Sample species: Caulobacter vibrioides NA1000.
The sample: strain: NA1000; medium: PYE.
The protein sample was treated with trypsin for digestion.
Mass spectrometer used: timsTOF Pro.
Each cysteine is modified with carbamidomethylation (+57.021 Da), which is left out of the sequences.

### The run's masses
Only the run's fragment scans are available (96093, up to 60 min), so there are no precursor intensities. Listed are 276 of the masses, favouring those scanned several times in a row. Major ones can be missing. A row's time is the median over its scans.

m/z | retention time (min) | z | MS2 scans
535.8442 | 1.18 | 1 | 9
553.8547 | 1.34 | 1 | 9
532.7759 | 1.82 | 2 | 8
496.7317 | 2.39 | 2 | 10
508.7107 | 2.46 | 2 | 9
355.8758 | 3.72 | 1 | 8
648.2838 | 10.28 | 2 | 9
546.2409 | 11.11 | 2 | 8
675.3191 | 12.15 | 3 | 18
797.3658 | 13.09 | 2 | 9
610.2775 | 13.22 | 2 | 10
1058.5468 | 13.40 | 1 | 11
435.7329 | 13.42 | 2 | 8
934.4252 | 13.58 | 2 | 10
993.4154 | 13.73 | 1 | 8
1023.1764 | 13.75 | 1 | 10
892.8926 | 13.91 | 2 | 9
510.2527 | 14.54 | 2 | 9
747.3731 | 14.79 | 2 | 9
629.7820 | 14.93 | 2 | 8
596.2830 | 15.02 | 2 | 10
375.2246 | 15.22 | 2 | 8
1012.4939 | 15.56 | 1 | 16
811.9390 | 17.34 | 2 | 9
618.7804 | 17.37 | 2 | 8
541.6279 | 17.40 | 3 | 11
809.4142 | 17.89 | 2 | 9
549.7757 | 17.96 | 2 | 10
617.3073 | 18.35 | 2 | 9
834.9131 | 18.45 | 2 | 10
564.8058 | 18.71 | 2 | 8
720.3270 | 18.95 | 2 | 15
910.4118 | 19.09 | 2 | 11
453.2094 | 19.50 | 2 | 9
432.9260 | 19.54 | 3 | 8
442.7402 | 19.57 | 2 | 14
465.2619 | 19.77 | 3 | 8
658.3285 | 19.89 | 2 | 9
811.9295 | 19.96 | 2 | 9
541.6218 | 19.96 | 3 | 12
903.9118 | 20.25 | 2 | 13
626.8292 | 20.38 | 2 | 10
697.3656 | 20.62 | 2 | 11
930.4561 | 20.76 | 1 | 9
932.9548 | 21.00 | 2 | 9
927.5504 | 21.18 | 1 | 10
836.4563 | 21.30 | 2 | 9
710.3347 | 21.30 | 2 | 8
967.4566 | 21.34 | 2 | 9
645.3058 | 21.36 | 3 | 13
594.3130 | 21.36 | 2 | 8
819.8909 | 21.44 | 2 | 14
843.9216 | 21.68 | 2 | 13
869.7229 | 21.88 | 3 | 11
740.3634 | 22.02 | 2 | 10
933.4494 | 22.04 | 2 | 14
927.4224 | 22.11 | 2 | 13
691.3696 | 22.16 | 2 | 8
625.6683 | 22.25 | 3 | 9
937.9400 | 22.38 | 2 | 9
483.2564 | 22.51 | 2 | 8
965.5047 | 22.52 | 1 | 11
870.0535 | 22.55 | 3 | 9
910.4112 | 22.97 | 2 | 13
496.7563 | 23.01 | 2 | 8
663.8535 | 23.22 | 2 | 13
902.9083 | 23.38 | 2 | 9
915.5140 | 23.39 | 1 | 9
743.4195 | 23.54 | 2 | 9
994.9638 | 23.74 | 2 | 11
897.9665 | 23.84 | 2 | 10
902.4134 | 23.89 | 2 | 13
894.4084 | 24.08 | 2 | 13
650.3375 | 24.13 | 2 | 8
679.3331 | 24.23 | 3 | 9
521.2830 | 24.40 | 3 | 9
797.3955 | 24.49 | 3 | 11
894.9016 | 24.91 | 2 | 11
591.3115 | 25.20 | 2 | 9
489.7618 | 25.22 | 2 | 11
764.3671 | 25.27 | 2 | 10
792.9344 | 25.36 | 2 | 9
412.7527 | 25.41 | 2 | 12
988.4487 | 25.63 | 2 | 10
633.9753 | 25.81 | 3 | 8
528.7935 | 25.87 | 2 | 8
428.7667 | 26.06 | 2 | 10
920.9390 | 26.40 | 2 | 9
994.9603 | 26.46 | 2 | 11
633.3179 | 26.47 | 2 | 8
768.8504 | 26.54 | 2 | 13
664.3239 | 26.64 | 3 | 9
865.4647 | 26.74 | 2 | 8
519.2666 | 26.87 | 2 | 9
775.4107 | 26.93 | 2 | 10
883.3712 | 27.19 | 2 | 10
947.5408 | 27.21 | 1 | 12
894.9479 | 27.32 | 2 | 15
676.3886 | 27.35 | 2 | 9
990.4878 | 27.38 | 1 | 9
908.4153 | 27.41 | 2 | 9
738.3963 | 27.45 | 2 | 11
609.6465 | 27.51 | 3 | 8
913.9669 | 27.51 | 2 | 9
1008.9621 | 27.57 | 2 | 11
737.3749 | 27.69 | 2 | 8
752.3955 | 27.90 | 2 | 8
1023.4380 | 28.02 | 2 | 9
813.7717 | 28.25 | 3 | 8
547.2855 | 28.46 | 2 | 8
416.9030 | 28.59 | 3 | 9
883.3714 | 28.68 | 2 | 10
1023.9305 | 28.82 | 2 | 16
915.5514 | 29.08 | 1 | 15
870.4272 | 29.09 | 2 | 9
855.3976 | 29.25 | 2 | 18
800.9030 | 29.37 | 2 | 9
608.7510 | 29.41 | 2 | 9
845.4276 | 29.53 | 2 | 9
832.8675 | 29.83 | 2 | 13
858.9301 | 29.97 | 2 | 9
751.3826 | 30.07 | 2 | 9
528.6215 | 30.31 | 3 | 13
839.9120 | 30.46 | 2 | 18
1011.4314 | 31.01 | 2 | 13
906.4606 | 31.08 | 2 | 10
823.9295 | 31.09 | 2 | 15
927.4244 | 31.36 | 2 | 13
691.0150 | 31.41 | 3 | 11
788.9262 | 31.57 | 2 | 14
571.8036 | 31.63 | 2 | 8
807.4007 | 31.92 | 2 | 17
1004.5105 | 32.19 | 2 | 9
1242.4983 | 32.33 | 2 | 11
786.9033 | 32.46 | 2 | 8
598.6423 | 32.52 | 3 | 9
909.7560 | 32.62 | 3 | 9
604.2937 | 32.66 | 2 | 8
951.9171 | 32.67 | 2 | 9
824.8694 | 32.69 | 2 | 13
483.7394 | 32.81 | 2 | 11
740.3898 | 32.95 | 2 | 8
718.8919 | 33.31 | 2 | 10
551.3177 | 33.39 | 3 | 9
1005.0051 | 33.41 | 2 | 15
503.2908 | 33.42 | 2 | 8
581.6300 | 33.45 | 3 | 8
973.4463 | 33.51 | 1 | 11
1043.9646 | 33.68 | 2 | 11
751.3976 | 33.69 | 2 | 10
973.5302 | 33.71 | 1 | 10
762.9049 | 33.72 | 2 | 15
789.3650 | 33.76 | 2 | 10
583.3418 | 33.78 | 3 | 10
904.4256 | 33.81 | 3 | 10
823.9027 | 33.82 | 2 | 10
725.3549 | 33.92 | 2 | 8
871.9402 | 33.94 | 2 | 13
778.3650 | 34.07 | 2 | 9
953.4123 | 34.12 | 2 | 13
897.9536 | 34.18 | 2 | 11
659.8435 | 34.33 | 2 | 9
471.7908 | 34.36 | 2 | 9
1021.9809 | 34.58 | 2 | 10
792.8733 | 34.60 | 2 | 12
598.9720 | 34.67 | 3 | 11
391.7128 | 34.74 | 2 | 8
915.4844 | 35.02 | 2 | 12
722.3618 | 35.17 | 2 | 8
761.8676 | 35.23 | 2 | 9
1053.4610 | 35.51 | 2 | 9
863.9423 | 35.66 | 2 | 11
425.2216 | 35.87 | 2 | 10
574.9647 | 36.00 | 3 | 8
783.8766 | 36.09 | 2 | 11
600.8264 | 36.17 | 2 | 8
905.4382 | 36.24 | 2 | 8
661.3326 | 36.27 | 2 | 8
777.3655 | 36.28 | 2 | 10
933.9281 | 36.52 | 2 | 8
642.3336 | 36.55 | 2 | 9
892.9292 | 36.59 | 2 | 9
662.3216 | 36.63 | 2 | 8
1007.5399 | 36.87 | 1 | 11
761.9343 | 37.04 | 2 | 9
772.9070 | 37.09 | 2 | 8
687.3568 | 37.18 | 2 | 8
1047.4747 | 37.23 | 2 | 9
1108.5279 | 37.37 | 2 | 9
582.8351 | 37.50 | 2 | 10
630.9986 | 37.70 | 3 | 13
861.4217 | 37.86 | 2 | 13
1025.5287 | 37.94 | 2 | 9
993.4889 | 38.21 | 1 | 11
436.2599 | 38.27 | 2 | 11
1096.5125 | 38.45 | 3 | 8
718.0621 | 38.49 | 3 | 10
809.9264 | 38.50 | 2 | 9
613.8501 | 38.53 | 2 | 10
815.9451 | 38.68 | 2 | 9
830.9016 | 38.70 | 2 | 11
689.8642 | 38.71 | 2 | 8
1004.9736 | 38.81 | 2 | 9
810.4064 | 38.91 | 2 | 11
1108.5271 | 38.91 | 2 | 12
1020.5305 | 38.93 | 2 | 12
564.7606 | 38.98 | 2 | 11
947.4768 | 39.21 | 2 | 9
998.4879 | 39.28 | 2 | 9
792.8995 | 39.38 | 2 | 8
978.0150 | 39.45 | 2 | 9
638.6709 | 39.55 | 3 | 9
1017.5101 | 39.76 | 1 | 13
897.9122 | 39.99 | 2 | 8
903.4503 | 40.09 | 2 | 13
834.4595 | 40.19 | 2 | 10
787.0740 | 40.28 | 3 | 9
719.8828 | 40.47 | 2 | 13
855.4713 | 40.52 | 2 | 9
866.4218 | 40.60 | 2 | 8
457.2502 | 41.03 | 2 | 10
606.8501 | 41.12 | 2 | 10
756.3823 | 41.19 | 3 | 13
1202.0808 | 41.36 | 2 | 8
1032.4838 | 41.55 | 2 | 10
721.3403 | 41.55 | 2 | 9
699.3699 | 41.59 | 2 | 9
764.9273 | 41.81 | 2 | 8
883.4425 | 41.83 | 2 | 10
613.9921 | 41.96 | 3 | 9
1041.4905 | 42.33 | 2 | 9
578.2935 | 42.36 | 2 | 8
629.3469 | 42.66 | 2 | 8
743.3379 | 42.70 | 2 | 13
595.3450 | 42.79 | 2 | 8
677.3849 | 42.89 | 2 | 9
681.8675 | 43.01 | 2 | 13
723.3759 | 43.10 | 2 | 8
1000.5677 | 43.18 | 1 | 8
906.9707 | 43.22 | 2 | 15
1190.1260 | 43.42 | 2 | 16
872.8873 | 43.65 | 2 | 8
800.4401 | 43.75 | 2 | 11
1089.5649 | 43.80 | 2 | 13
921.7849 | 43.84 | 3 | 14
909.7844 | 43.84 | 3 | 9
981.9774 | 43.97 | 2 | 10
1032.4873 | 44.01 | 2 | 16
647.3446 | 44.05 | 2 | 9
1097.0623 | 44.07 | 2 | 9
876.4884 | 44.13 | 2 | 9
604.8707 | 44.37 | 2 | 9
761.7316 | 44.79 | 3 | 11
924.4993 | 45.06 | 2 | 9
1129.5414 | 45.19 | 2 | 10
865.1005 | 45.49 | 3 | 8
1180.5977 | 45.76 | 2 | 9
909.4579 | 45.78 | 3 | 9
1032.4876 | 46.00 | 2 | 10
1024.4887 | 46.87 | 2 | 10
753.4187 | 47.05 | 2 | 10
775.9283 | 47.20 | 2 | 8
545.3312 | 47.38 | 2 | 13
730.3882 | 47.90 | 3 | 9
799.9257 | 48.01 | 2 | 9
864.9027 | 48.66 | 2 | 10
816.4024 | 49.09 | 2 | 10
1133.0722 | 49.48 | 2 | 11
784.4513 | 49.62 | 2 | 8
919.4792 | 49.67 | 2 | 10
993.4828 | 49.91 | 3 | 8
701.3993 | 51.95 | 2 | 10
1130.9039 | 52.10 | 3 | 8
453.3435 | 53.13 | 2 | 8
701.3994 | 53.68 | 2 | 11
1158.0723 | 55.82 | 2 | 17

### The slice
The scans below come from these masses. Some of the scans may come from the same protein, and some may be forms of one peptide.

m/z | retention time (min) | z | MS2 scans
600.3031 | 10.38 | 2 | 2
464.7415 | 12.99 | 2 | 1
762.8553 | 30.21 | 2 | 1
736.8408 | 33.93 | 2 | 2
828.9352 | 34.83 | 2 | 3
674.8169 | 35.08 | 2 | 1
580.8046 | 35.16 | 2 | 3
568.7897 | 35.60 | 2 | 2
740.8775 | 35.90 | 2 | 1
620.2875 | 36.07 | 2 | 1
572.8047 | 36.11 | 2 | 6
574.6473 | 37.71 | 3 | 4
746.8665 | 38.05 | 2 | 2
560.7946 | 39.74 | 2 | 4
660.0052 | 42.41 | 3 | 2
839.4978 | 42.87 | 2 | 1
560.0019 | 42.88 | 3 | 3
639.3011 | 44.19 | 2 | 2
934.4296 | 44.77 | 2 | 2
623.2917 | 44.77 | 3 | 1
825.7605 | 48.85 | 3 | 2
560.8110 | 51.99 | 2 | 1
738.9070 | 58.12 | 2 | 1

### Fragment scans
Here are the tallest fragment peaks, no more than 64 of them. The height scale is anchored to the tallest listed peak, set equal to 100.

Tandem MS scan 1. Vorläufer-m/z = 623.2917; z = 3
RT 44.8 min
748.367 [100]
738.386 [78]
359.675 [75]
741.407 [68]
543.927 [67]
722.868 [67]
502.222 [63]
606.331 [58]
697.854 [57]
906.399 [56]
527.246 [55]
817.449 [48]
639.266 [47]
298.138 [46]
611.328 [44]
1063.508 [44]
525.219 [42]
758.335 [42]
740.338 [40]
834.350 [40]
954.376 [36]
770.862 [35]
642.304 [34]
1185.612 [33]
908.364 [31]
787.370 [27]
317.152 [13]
Potential peptides:
1) YGAPESLSYYMFQSPK: low
Assigned peaks:
ion	m/z
y5	606.331
y12^2	740.338
b8-H2O	787.370
y8	1063.508

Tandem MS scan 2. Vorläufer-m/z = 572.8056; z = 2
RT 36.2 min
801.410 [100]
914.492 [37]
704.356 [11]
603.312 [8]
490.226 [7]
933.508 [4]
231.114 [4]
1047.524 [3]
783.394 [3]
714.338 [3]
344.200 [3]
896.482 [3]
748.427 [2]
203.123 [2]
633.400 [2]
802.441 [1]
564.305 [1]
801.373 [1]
Potential peptides:
1) VMLPTLGEER: high
Assigned peaks:
ion	m/z
a2	203.123
b2	231.114
b3	344.200
y4	490.226
y5	603.312
y6	704.356
y7-H2O	783.394
y7	801.410
y8-H2O	896.482
y8	914.492

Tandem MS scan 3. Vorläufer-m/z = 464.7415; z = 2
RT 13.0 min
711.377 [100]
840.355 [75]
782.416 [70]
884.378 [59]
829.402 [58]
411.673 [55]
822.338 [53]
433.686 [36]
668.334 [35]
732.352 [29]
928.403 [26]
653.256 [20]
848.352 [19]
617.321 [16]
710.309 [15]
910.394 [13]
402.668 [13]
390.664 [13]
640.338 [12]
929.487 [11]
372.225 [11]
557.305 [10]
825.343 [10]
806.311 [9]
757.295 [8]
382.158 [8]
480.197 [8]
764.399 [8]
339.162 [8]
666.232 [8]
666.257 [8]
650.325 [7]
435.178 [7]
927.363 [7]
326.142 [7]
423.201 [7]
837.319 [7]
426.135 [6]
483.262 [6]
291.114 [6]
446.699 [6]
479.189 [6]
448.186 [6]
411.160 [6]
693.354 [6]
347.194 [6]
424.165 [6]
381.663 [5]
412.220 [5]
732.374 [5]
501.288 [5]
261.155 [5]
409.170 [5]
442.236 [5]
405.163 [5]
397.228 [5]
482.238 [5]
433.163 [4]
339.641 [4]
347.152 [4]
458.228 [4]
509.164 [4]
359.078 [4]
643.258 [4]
Potential peptides:
1) VPDNIENK: high
Assigned peaks:
ion	m/z
y2	261.155
b4-NH3	409.170
y5	617.321
y6	732.352
y7	829.402

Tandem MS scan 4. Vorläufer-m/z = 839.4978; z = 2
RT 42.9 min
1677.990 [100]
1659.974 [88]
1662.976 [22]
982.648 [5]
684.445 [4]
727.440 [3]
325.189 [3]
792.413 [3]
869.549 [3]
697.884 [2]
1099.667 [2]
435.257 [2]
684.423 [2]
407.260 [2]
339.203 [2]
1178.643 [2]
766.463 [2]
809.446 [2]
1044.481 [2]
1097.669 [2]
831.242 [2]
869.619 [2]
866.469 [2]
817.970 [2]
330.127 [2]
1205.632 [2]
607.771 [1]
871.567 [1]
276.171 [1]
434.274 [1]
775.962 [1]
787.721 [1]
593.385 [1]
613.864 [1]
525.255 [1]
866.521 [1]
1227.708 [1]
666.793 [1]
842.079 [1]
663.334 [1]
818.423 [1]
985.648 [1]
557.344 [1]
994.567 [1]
Potential peptides:
1) QPLIEDLGKPLTVVR: fairly high
Assigned peaks:
ion	m/z
b3	339.203
b4-H2O	434.274
y11^2	613.864
y6	684.445
y14-H2O^2	766.463
b7-NH3	792.413
b7	809.446
b8	866.469
y9	982.648
b9	994.567
y10	1097.669

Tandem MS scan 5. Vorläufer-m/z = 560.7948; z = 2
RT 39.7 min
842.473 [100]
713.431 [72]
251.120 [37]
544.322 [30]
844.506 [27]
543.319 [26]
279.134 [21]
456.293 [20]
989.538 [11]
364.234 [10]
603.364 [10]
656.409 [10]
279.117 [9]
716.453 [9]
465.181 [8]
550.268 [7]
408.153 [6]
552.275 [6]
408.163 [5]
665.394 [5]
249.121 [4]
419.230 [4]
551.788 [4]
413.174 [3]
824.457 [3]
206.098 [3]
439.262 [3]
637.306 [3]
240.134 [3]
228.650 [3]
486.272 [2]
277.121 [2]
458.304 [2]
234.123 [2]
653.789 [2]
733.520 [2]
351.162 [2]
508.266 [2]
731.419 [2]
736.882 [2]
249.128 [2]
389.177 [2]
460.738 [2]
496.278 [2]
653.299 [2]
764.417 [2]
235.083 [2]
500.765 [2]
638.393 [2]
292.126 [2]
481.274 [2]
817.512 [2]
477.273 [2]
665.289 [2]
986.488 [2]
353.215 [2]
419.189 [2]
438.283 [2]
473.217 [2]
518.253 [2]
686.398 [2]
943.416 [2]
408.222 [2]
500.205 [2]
Potential peptides:
1) MFEGLSPLAR: high
Assigned peaks:
ion	m/z
a2	251.120
b2	279.117
b3	408.163
y4-H2O	438.283
y4-NH3	439.262
y4	456.293
b4	465.181
y9-H2O^2	486.272
y5	543.319
parent-H2O^2	551.788
parent-NH3^2	552.275
a6	637.306
y6-H2O	638.393
y6	656.409
b6	665.289
y7	713.431
y8-H2O	824.457
y8	842.473
y9	989.538

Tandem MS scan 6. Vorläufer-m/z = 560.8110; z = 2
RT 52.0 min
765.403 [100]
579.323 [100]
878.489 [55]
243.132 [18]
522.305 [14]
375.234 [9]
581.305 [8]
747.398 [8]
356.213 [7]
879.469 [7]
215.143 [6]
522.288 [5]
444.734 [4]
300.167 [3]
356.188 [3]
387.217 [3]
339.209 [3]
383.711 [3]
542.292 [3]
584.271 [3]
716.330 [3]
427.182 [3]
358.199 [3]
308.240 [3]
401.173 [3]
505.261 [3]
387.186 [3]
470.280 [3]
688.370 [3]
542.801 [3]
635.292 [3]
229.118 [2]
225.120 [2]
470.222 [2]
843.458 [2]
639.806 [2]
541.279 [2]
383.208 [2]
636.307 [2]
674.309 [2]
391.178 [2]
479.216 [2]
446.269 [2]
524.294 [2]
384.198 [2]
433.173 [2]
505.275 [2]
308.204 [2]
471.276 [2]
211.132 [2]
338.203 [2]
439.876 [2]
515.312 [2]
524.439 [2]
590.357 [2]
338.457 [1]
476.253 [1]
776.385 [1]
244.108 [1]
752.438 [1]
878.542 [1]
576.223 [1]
Potential peptides:
1) EILWGFLSR: high
Assigned peaks:
ion	m/z
a2	215.143
b2-H2O	225.120
b2	243.132
WG internal	244.108
LW internal	300.167
b3-H2O	338.203
b3	356.213
y3	375.234
y6^2	383.208
WGF internal	391.178
y4-NH3	505.275
y4	522.305
b4-H2O	524.294
b4	542.292
y5	579.323
b5-H2O	581.305
y6-H2O	747.398
y6	765.403
y7	878.489

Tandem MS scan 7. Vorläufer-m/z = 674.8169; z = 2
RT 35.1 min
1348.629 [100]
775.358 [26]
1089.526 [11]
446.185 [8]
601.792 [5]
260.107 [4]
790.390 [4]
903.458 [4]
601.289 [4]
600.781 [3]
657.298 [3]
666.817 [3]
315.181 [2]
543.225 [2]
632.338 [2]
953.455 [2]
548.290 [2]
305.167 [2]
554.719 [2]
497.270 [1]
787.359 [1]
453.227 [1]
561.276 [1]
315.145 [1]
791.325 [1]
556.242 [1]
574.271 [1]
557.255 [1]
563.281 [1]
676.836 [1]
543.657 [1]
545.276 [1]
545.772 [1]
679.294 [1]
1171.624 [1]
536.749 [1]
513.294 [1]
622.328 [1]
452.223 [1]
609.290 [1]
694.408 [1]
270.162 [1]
Potential peptides:
1) MQWKPDWAMR: high
Assigned peaks:
ion	m/z
b2	260.107
b3	446.185
y7^2	452.223
y8-NH3^2	536.749
y8^2	545.276
b4-NH3	557.255
y4	563.281
b4	574.271
y9-NH3^2	600.781
y9^2	609.290
y6	775.358
y7	903.458
y8	1089.526
parent	1348.629

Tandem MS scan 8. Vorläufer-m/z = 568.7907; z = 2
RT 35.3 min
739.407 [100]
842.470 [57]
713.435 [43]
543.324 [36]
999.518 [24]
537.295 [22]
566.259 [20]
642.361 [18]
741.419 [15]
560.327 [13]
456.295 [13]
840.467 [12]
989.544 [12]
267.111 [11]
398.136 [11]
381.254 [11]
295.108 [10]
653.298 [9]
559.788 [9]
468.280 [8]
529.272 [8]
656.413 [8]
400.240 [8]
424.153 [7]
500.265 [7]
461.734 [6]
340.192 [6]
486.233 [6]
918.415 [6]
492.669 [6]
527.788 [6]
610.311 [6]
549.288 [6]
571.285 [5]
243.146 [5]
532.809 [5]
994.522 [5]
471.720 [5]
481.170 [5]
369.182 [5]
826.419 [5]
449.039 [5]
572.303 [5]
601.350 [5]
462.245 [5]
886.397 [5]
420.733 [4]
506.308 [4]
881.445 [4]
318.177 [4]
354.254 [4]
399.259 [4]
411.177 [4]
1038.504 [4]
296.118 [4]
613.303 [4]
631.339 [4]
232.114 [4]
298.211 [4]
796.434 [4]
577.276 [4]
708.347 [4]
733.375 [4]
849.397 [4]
Against scan 5, the neutral mass is about 15.99 Da heavier. Recurring here: scan 5's y4, y5, y6, y7, y8 and y9. Shifted by that mass: scan 5's b2 to 295.108, b3 to 424.153, b4 to 481.170.
Potential peptides:
1) M[+15.9949]FEGLSPLAR: high
Assigned peaks:
ion	m/z
b2	295.108
b3	424.153
y4	456.295
b4	481.170
y5	543.324
parent-H2O^2	559.788
y6	656.413
y7	713.435
y8	842.470
y9	989.544
Another precursor seems to contribute: LALTPLEPQR, charge 2, m/z 569.33; its peaks: b3 298.211, b4 399.259, y4 529.272, y6 739.407

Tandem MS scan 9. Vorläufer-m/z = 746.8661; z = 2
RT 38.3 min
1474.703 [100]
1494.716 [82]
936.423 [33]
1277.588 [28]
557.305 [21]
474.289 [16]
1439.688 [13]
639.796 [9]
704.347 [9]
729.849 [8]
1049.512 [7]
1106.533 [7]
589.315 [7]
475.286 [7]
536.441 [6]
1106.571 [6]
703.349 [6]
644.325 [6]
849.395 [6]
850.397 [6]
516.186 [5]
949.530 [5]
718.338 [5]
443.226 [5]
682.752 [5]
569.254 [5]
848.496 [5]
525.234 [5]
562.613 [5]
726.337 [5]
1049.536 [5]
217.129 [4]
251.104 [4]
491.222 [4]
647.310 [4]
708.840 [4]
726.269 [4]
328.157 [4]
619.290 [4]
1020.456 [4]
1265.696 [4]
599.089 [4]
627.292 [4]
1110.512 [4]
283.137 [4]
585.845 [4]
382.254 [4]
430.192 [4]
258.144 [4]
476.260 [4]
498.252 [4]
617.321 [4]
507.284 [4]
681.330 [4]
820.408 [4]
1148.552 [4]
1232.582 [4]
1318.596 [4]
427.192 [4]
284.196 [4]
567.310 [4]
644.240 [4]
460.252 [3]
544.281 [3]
Potential peptides:
1) SKGNGLSMEDWLR: high
Assigned peaks:
ion	m/z
GLS internal	258.144
b5-NH3	427.192
y3	474.289
b6	557.305
y4	589.315
b7	644.325
y12^2	703.349
y5	718.338
y6	849.395
y6 isotope	850.397
y7	936.423
y8	1049.512
y9	1106.533
y11	1277.588
b12	1318.596

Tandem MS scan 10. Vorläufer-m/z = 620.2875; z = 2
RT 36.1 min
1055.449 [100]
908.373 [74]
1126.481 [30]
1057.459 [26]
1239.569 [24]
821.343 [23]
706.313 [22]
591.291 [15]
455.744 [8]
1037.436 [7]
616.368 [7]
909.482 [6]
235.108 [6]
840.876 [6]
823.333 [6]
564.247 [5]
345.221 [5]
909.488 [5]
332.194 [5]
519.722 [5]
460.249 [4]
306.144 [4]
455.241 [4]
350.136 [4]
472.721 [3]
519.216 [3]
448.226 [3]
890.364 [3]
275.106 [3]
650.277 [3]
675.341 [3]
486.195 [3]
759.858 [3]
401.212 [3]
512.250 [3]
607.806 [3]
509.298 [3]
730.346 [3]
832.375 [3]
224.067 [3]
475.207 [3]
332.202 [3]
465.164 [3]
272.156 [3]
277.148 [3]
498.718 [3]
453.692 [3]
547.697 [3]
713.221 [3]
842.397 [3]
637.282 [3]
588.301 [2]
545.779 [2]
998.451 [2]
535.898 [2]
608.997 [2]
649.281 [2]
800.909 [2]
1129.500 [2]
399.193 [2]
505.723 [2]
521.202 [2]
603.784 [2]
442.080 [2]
Potential peptides:
1) IAFSDDMDGLR: high
Assigned peaks:
ion	m/z
FS internal	235.108
AFS internal	306.144
b3	332.194
y3	345.221
FSD internal	350.136
b4-H2O	401.212
y4	460.249
y9-H2O^2	519.216
y5	591.291
b6	649.281
y6	706.313
y7	821.343
y8-H2O	890.364
y8	908.373
y9-H2O	1037.436
y9	1055.449
y10	1126.481
parent	1239.569

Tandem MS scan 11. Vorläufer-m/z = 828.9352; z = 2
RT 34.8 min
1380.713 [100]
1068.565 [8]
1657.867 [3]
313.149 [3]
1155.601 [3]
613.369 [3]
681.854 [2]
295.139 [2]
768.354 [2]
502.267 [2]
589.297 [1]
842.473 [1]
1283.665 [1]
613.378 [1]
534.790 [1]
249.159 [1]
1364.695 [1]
Potential peptides:
1) YIPGASPETQPLLDR: fairly high
Assigned peaks:
ion	m/z
a2	249.159
PGAS internal	313.149
b5	502.267
y9^2	534.790
b6	589.297
y5	613.369
y13-H2O^2	681.854
y7	842.473
y9	1068.565
y10	1155.601
y12	1283.665
y13	1380.713

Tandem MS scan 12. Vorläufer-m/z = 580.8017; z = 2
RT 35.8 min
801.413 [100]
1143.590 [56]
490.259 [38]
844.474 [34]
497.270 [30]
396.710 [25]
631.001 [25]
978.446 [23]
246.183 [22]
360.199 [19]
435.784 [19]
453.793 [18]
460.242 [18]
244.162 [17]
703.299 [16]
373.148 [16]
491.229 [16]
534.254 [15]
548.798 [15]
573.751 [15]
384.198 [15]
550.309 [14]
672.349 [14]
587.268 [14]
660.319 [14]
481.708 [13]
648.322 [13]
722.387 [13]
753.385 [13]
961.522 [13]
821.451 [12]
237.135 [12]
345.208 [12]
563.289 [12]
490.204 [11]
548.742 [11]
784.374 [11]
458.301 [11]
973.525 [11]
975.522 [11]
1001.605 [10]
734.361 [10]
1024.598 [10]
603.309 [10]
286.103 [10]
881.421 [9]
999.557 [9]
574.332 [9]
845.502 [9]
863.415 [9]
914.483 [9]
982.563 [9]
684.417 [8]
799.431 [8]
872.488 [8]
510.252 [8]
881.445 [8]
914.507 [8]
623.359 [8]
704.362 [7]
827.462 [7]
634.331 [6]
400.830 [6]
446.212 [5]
Against scan 2, this peptide measures about 15.99 Da heavier. The peaks in common include scan 2's y5, y6, y7 and y8. Moved by the same mass: scan 2's b3 to 360.199.
Potential peptides:
1) VM[+15.9949]LPTLGEER: fairly high
Assigned peaks:
ion	m/z
b3	360.199
y5	603.309
y6	704.362
y7-NH3	784.374
y7	801.413
y8	914.483

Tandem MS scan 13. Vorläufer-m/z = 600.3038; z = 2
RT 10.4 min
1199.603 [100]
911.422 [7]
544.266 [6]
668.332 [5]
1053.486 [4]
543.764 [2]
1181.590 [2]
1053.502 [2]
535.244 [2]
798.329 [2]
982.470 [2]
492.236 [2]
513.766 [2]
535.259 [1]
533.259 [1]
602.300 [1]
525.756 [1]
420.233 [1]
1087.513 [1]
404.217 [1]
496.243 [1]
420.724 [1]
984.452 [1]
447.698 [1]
Potential peptides:
1) LPDRADQDAAK: fairly high
Assigned peaks:
ion	m/z
y4	404.217
b8-NH3^2	447.698
y10-NH3^2	535.244
y10^2	543.764
b6	668.332
b8	911.422
b9	982.470
b10	1053.502
parent	1199.603

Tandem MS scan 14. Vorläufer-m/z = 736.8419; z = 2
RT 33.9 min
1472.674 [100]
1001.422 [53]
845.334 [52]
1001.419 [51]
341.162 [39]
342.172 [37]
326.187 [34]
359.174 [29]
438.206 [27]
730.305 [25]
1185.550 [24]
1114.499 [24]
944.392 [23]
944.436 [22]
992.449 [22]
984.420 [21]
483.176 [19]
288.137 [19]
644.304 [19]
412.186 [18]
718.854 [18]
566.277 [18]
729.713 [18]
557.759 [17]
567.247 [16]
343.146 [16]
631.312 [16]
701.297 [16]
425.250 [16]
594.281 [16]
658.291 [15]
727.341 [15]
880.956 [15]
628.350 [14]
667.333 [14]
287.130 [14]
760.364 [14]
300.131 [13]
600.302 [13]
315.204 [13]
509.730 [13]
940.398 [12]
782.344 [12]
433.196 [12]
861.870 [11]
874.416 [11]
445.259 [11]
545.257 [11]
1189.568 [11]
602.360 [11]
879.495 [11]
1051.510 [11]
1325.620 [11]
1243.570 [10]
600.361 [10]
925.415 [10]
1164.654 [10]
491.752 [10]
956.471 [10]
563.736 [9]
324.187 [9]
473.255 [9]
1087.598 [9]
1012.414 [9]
Potential peptides:
1) WTALGVDYEM[+15.9949]SGK: high
Assigned peaks:
ion	m/z
b2	288.137
b3-H2O	341.162
b3	359.174
y4	438.206
y10^2	557.759
y5	567.247
b6	628.350
y6	730.305
y7	845.334
y8	944.392
y9	1001.422
y10	1114.499
y11	1185.550
parent	1472.674

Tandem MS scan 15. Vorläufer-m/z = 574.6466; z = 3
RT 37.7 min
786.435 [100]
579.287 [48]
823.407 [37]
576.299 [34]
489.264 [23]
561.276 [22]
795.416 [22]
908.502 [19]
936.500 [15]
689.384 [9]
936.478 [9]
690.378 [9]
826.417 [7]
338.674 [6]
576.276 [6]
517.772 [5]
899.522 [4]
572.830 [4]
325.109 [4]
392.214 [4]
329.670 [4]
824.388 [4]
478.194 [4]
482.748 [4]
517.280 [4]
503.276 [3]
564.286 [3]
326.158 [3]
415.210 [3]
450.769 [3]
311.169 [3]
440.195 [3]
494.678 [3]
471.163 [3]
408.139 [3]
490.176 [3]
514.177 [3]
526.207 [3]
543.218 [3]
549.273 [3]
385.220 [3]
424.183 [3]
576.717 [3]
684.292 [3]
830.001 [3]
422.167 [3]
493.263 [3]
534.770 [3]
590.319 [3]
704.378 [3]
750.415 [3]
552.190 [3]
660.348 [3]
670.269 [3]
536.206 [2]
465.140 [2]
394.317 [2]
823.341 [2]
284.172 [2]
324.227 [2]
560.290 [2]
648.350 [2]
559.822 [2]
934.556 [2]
Potential peptides:
1) RATYSPFLPISPSTGK: high
Assigned peaks:
ion	m/z
LPI internal	324.227
b6-H2O^2	329.670
b6^2	338.674
y4	392.214
y5	489.264
b9^2	517.280
b5-H2O	561.276
y6	576.299
b5	579.287
y7	689.384
y8	786.435
a7	795.416
b7	823.407
y9	899.522
a8	908.502
b8	936.500

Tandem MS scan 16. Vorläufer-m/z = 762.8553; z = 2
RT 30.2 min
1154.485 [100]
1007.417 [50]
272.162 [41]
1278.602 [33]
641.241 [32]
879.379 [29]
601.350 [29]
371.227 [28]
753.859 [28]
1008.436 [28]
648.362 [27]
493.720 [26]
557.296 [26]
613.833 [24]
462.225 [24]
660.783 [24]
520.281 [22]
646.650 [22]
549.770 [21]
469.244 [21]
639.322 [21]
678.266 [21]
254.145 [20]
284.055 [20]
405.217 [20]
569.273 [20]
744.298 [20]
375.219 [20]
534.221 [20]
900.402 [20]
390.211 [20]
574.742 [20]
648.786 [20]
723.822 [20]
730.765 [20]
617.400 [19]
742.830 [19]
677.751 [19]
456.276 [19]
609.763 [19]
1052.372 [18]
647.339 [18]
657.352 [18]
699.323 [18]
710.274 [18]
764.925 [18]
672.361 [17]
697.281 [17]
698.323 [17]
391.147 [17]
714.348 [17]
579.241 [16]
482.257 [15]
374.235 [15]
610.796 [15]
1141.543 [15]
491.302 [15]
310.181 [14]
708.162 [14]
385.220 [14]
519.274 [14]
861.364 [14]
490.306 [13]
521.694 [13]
Potential peptides:
1) GTIVFEDEDGSKVE: high
Assigned peaks:
ion	m/z
b3	272.162
b4	371.227
y3	375.219
y5	519.274
b6	647.339
parent-H2O^2	753.859
y8-NH3	861.364
y9	1007.417
y10	1154.485
b12	1278.602

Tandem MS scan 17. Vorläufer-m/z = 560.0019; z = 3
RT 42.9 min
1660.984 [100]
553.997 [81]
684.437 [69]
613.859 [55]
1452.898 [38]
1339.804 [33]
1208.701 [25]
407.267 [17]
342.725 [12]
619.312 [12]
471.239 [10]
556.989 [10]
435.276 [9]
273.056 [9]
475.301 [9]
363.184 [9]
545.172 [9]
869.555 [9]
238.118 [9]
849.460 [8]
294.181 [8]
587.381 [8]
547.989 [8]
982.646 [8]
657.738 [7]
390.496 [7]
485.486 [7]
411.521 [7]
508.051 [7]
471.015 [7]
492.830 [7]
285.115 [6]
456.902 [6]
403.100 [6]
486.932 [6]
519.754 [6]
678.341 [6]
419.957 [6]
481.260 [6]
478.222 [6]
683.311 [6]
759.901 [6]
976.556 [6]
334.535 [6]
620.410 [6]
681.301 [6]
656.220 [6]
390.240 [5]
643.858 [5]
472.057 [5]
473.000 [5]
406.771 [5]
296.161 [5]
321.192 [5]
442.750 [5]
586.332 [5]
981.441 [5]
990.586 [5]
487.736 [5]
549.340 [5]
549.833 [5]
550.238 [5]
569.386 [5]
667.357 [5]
Same neutral mass as scan 4, at another charge and at about the same time. The peaks in common include scan 4's y6, y9 and y11^2.
Potential peptides:
1) QPLIEDLGKPLTVVR: high
Assigned peaks:
ion	m/z
b3-H2O	321.192
y6^2	342.725
y7^2	406.771
y8^2	435.276
y10^2	549.340
parent-H2O^3	553.997
y5-H2O	569.386
y5	587.381
y11^2	613.859
b6-H2O	678.341
y6	684.437
y8	869.555
b9-H2O	976.556
y9	982.646
y11-H2O	1208.701
y12	1339.804
y13	1452.898

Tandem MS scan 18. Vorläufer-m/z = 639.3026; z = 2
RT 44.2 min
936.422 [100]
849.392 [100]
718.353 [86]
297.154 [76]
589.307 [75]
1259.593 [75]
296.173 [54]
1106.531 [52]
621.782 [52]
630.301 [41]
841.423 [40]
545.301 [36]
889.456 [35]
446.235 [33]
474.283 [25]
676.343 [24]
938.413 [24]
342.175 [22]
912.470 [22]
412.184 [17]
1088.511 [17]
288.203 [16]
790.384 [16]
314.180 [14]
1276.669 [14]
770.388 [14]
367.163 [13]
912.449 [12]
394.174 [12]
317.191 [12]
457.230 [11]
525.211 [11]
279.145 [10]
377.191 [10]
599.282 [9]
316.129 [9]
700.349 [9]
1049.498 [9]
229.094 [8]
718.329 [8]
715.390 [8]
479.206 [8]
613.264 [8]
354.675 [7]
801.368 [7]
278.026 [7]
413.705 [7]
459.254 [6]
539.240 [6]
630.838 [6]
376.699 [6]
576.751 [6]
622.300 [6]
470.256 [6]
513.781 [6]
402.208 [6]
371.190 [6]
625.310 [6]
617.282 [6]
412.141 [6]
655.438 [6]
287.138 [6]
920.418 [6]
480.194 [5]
Against scan 9, the neutral mass is about 215.13 Da lighter. Recurring here: scan 9's y3, y4, y5, y6, y7, y8 and y9. Moved by the same mass: scan 9's b6 to 342.175 (b4 here).
Potential peptides:
1) GNGLSMEDWLR: high
Assigned peaks:
ion	m/z
b3	229.094
y2	288.203
a4	314.180
b4	342.175
b5-NH3	412.184
y3	474.283
y4	589.307
parent-H2O^2	630.301
y5-H2O	700.349
y5	718.353
y6	849.392
y7	936.422
y8	1049.498
y9-H2O	1088.511
y9	1106.531
Another precursor seems to contribute: KWPETQAAIVNMVEAAR, charge 3, m/z 638.67; its peaks: y3 317.191, y4 446.235, y5 545.301, y6 676.343, b6 770.388, y7 790.384, b7 841.423, y8 889.456

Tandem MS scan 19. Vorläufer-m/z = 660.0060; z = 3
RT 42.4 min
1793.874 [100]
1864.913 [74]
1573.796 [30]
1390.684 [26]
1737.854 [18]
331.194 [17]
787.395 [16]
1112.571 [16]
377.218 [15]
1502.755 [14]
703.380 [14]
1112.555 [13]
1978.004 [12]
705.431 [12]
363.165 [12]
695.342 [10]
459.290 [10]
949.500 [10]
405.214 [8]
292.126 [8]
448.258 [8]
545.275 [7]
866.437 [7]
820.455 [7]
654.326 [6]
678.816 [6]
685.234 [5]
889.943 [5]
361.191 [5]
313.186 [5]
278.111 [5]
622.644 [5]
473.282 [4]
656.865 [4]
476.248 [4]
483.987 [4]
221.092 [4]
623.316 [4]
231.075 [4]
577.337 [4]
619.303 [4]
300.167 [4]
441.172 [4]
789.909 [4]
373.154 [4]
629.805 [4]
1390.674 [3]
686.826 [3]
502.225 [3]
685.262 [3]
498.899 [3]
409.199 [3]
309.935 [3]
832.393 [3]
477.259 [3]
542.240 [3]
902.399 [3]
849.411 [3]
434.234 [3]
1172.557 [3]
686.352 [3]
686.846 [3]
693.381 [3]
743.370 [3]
Potential peptides:
1) LAGYAINYYEDFVKPSK: high
Assigned peaks:
ion	m/z
GY internal	221.092
y3-H2O	313.186
y3	331.194
AGYA internal	363.165
a4	377.218
b4	405.214
a5	448.258
y4	459.290
b5	476.248
y10-NH3^2	629.805
parent-NH3^3	654.326
b7-NH3	686.352
y11-NH3^2	686.826
y11^2	695.342
b7	703.380
y6	705.431
y12-NH3^2	743.370
y13^2	787.395
y7	820.455
b8-NH3	849.411
b8	866.437
y8	949.500
y9	1112.555
y12	1502.755
y13	1573.796
y15	1793.874
y16	1864.913
parent	1978.004

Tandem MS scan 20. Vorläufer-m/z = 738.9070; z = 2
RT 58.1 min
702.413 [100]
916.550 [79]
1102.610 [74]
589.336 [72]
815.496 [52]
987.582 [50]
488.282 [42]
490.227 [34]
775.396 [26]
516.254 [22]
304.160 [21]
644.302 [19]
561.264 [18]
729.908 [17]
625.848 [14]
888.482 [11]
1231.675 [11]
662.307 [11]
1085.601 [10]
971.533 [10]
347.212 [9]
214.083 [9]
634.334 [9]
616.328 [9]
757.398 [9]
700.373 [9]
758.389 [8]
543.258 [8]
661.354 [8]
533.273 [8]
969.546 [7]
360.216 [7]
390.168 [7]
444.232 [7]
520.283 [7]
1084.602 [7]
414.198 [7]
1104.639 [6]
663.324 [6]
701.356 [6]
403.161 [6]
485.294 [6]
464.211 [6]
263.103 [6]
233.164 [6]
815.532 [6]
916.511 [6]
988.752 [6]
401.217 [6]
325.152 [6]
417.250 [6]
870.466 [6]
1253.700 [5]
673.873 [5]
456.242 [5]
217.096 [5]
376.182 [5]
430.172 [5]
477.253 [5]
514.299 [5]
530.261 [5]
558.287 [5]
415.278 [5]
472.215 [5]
Potential peptides:
1) GGLFDATLLTALER: high
Assigned peaks:
ion	m/z
FD internal	263.103
y2	304.160
y3	417.250
b5-H2O	472.215
y9-H2O^2	485.294
y4	488.282
b5	490.227
a6	533.273
b6-H2O	543.258
b6	561.264
y5	589.336
y11-H2O^2	616.328
b7-H2O	644.302
b7	662.307
y6	702.413
parent-H2O^2	729.908
b8-H2O	757.398
b8	775.396
y7	815.496
b9-H2O	870.466
b9	888.482
y8	916.550
b10-H2O	971.533
y9	987.582
y10-H2O	1084.602
y10	1102.610
y11-H2O	1231.675

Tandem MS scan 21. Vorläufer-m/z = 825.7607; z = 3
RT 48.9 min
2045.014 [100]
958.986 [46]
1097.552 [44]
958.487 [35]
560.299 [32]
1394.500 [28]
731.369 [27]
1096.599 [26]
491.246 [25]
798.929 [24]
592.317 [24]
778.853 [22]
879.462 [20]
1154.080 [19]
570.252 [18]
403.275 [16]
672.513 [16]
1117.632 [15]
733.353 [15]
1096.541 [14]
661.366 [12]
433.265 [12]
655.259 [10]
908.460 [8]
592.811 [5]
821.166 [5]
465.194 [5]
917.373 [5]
Potential peptides:
1) AVIFETGYGPSGLPHLGTFGEVAR: fairly high
Assigned peaks:
ion	m/z
b5	560.299
y11^2	592.317
b6	661.366
y21^3	731.369
y17^2	879.462
y19^2	958.487
y19^2 isotope	958.986
y21^2	1096.541
y20	2045.014

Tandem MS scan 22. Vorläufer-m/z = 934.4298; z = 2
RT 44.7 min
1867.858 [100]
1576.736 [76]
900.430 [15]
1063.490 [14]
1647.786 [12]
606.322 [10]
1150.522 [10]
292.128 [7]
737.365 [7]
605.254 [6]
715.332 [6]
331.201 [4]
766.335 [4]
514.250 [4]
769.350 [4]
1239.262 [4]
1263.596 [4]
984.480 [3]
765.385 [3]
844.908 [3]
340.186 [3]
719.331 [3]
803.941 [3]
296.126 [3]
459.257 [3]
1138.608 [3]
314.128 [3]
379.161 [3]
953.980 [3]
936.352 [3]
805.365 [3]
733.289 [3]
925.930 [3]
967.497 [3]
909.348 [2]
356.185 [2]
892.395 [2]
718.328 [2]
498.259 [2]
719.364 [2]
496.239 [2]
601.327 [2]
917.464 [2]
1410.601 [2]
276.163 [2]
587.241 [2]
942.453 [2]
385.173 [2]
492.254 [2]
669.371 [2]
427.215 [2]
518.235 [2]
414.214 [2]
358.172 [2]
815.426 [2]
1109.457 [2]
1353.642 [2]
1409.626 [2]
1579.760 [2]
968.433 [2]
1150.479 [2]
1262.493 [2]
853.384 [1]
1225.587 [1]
Potential peptides:
1) YGAPESLSYYMFQSPK: high
Assigned peaks:
ion	m/z
b3	292.128
y3	331.201
APES internal	385.173
PESL internal	427.215
y4	459.257
PESLS internal	514.250
b5	518.235
b6-H2O	587.241
b6	605.254
y5	606.322
b7	718.328
y6-H2O	719.364
y6	737.365
b8	805.365
y7	900.430
parent-NH3^2	925.930
b9	968.433
y8	1063.490
y9	1150.522
y10	1263.596
b12	1409.626
y13	1576.736
y14	1647.786
parent	1867.858

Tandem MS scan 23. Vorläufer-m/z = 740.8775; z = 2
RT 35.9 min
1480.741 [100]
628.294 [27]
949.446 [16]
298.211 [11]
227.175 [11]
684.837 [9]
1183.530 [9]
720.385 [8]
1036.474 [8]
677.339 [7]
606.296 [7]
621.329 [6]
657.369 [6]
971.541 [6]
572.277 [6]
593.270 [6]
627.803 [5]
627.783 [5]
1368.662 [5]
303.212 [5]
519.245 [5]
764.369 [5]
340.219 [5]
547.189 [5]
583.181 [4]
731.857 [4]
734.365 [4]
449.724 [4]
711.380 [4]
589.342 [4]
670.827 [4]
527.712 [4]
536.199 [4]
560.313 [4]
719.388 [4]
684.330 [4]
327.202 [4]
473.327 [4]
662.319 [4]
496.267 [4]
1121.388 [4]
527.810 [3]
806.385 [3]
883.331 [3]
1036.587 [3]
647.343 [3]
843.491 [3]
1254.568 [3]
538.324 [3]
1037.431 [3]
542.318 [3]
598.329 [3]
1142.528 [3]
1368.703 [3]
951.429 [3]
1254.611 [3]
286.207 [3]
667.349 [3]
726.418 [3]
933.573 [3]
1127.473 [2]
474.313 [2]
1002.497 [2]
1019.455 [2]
Potential peptides:
1) LIAFSDDMDGLRK: high
Assigned peaks:
ion	m/z
b2	227.175
b3	298.211
y2	303.212
y4	473.327
y11^2	627.783
b6	647.343
y12^2	684.330
y6	719.388
parent-H2O^2	731.857
y8	949.446
y9-NH3	1019.455
y9	1036.474
y10	1183.530
y11	1254.568
parent	1480.741

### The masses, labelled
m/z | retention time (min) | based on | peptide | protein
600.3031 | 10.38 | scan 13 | LPDRADQDAAK | lysS
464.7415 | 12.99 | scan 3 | VPDNIENK | lysS
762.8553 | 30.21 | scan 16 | GTIVFEDEDGSKVE | lysS
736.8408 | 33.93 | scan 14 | WTALGVDYEM[+15.9949]SGK | lysS
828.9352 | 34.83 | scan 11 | YIPGASPETQPLLDR | lysS
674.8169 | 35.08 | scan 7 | MQWKPDWAMR | lysS
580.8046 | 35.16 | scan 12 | VM[+15.9949]LPTLGEER | lysS
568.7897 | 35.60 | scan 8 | M[+15.9949]FEGLSPLAR | lysS
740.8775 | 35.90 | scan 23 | LIAFSDDMDGLRK | lysS
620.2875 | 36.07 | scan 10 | IAFSDDMDGLR | lysS
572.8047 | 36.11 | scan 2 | VMLPTLGEER | lysS
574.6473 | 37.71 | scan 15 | RATYSPFLPISPSTGK | lysS
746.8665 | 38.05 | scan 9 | SKGNGLSMEDWLR | lysS
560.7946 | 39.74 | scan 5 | MFEGLSPLAR | lysS
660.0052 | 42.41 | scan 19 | LAGYAINYYEDFVKPSK | lysS
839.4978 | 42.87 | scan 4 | QPLIEDLGKPLTVVR | lysS
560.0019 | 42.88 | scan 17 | QPLIEDLGKPLTVVR | lysS
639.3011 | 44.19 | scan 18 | GNGLSMEDWLR | lysS
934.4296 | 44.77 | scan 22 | YGAPESLSYYMFQSPK | lysS
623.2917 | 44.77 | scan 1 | YGAPESLSYYMFQSPK (uncertain) | lysS, if the peptide is right
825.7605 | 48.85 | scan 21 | AVIFETGYGPSGLPHLGTFGEVAR | lysS
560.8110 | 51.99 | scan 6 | EILWGFLSR | lysS
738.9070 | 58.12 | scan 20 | GGLFDATLLTALER | lysS

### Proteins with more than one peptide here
- Scans 2, 3, 4, 5, 6, 7, 8, 9, 10, 11, 12, 13, 14, 15, 16, 17, 18, 19, 20, 21, 22 and 23: 19 peptides of Lysine--tRNA ligase (lysS, B8GXH3). These scans cover residues 1-10, 32-42, 63-86, 106-141, 180-193, 200-225, 239-252, 262-284, 324-352 and 422-462 of its 552 residues. Scan 1 may belong here too.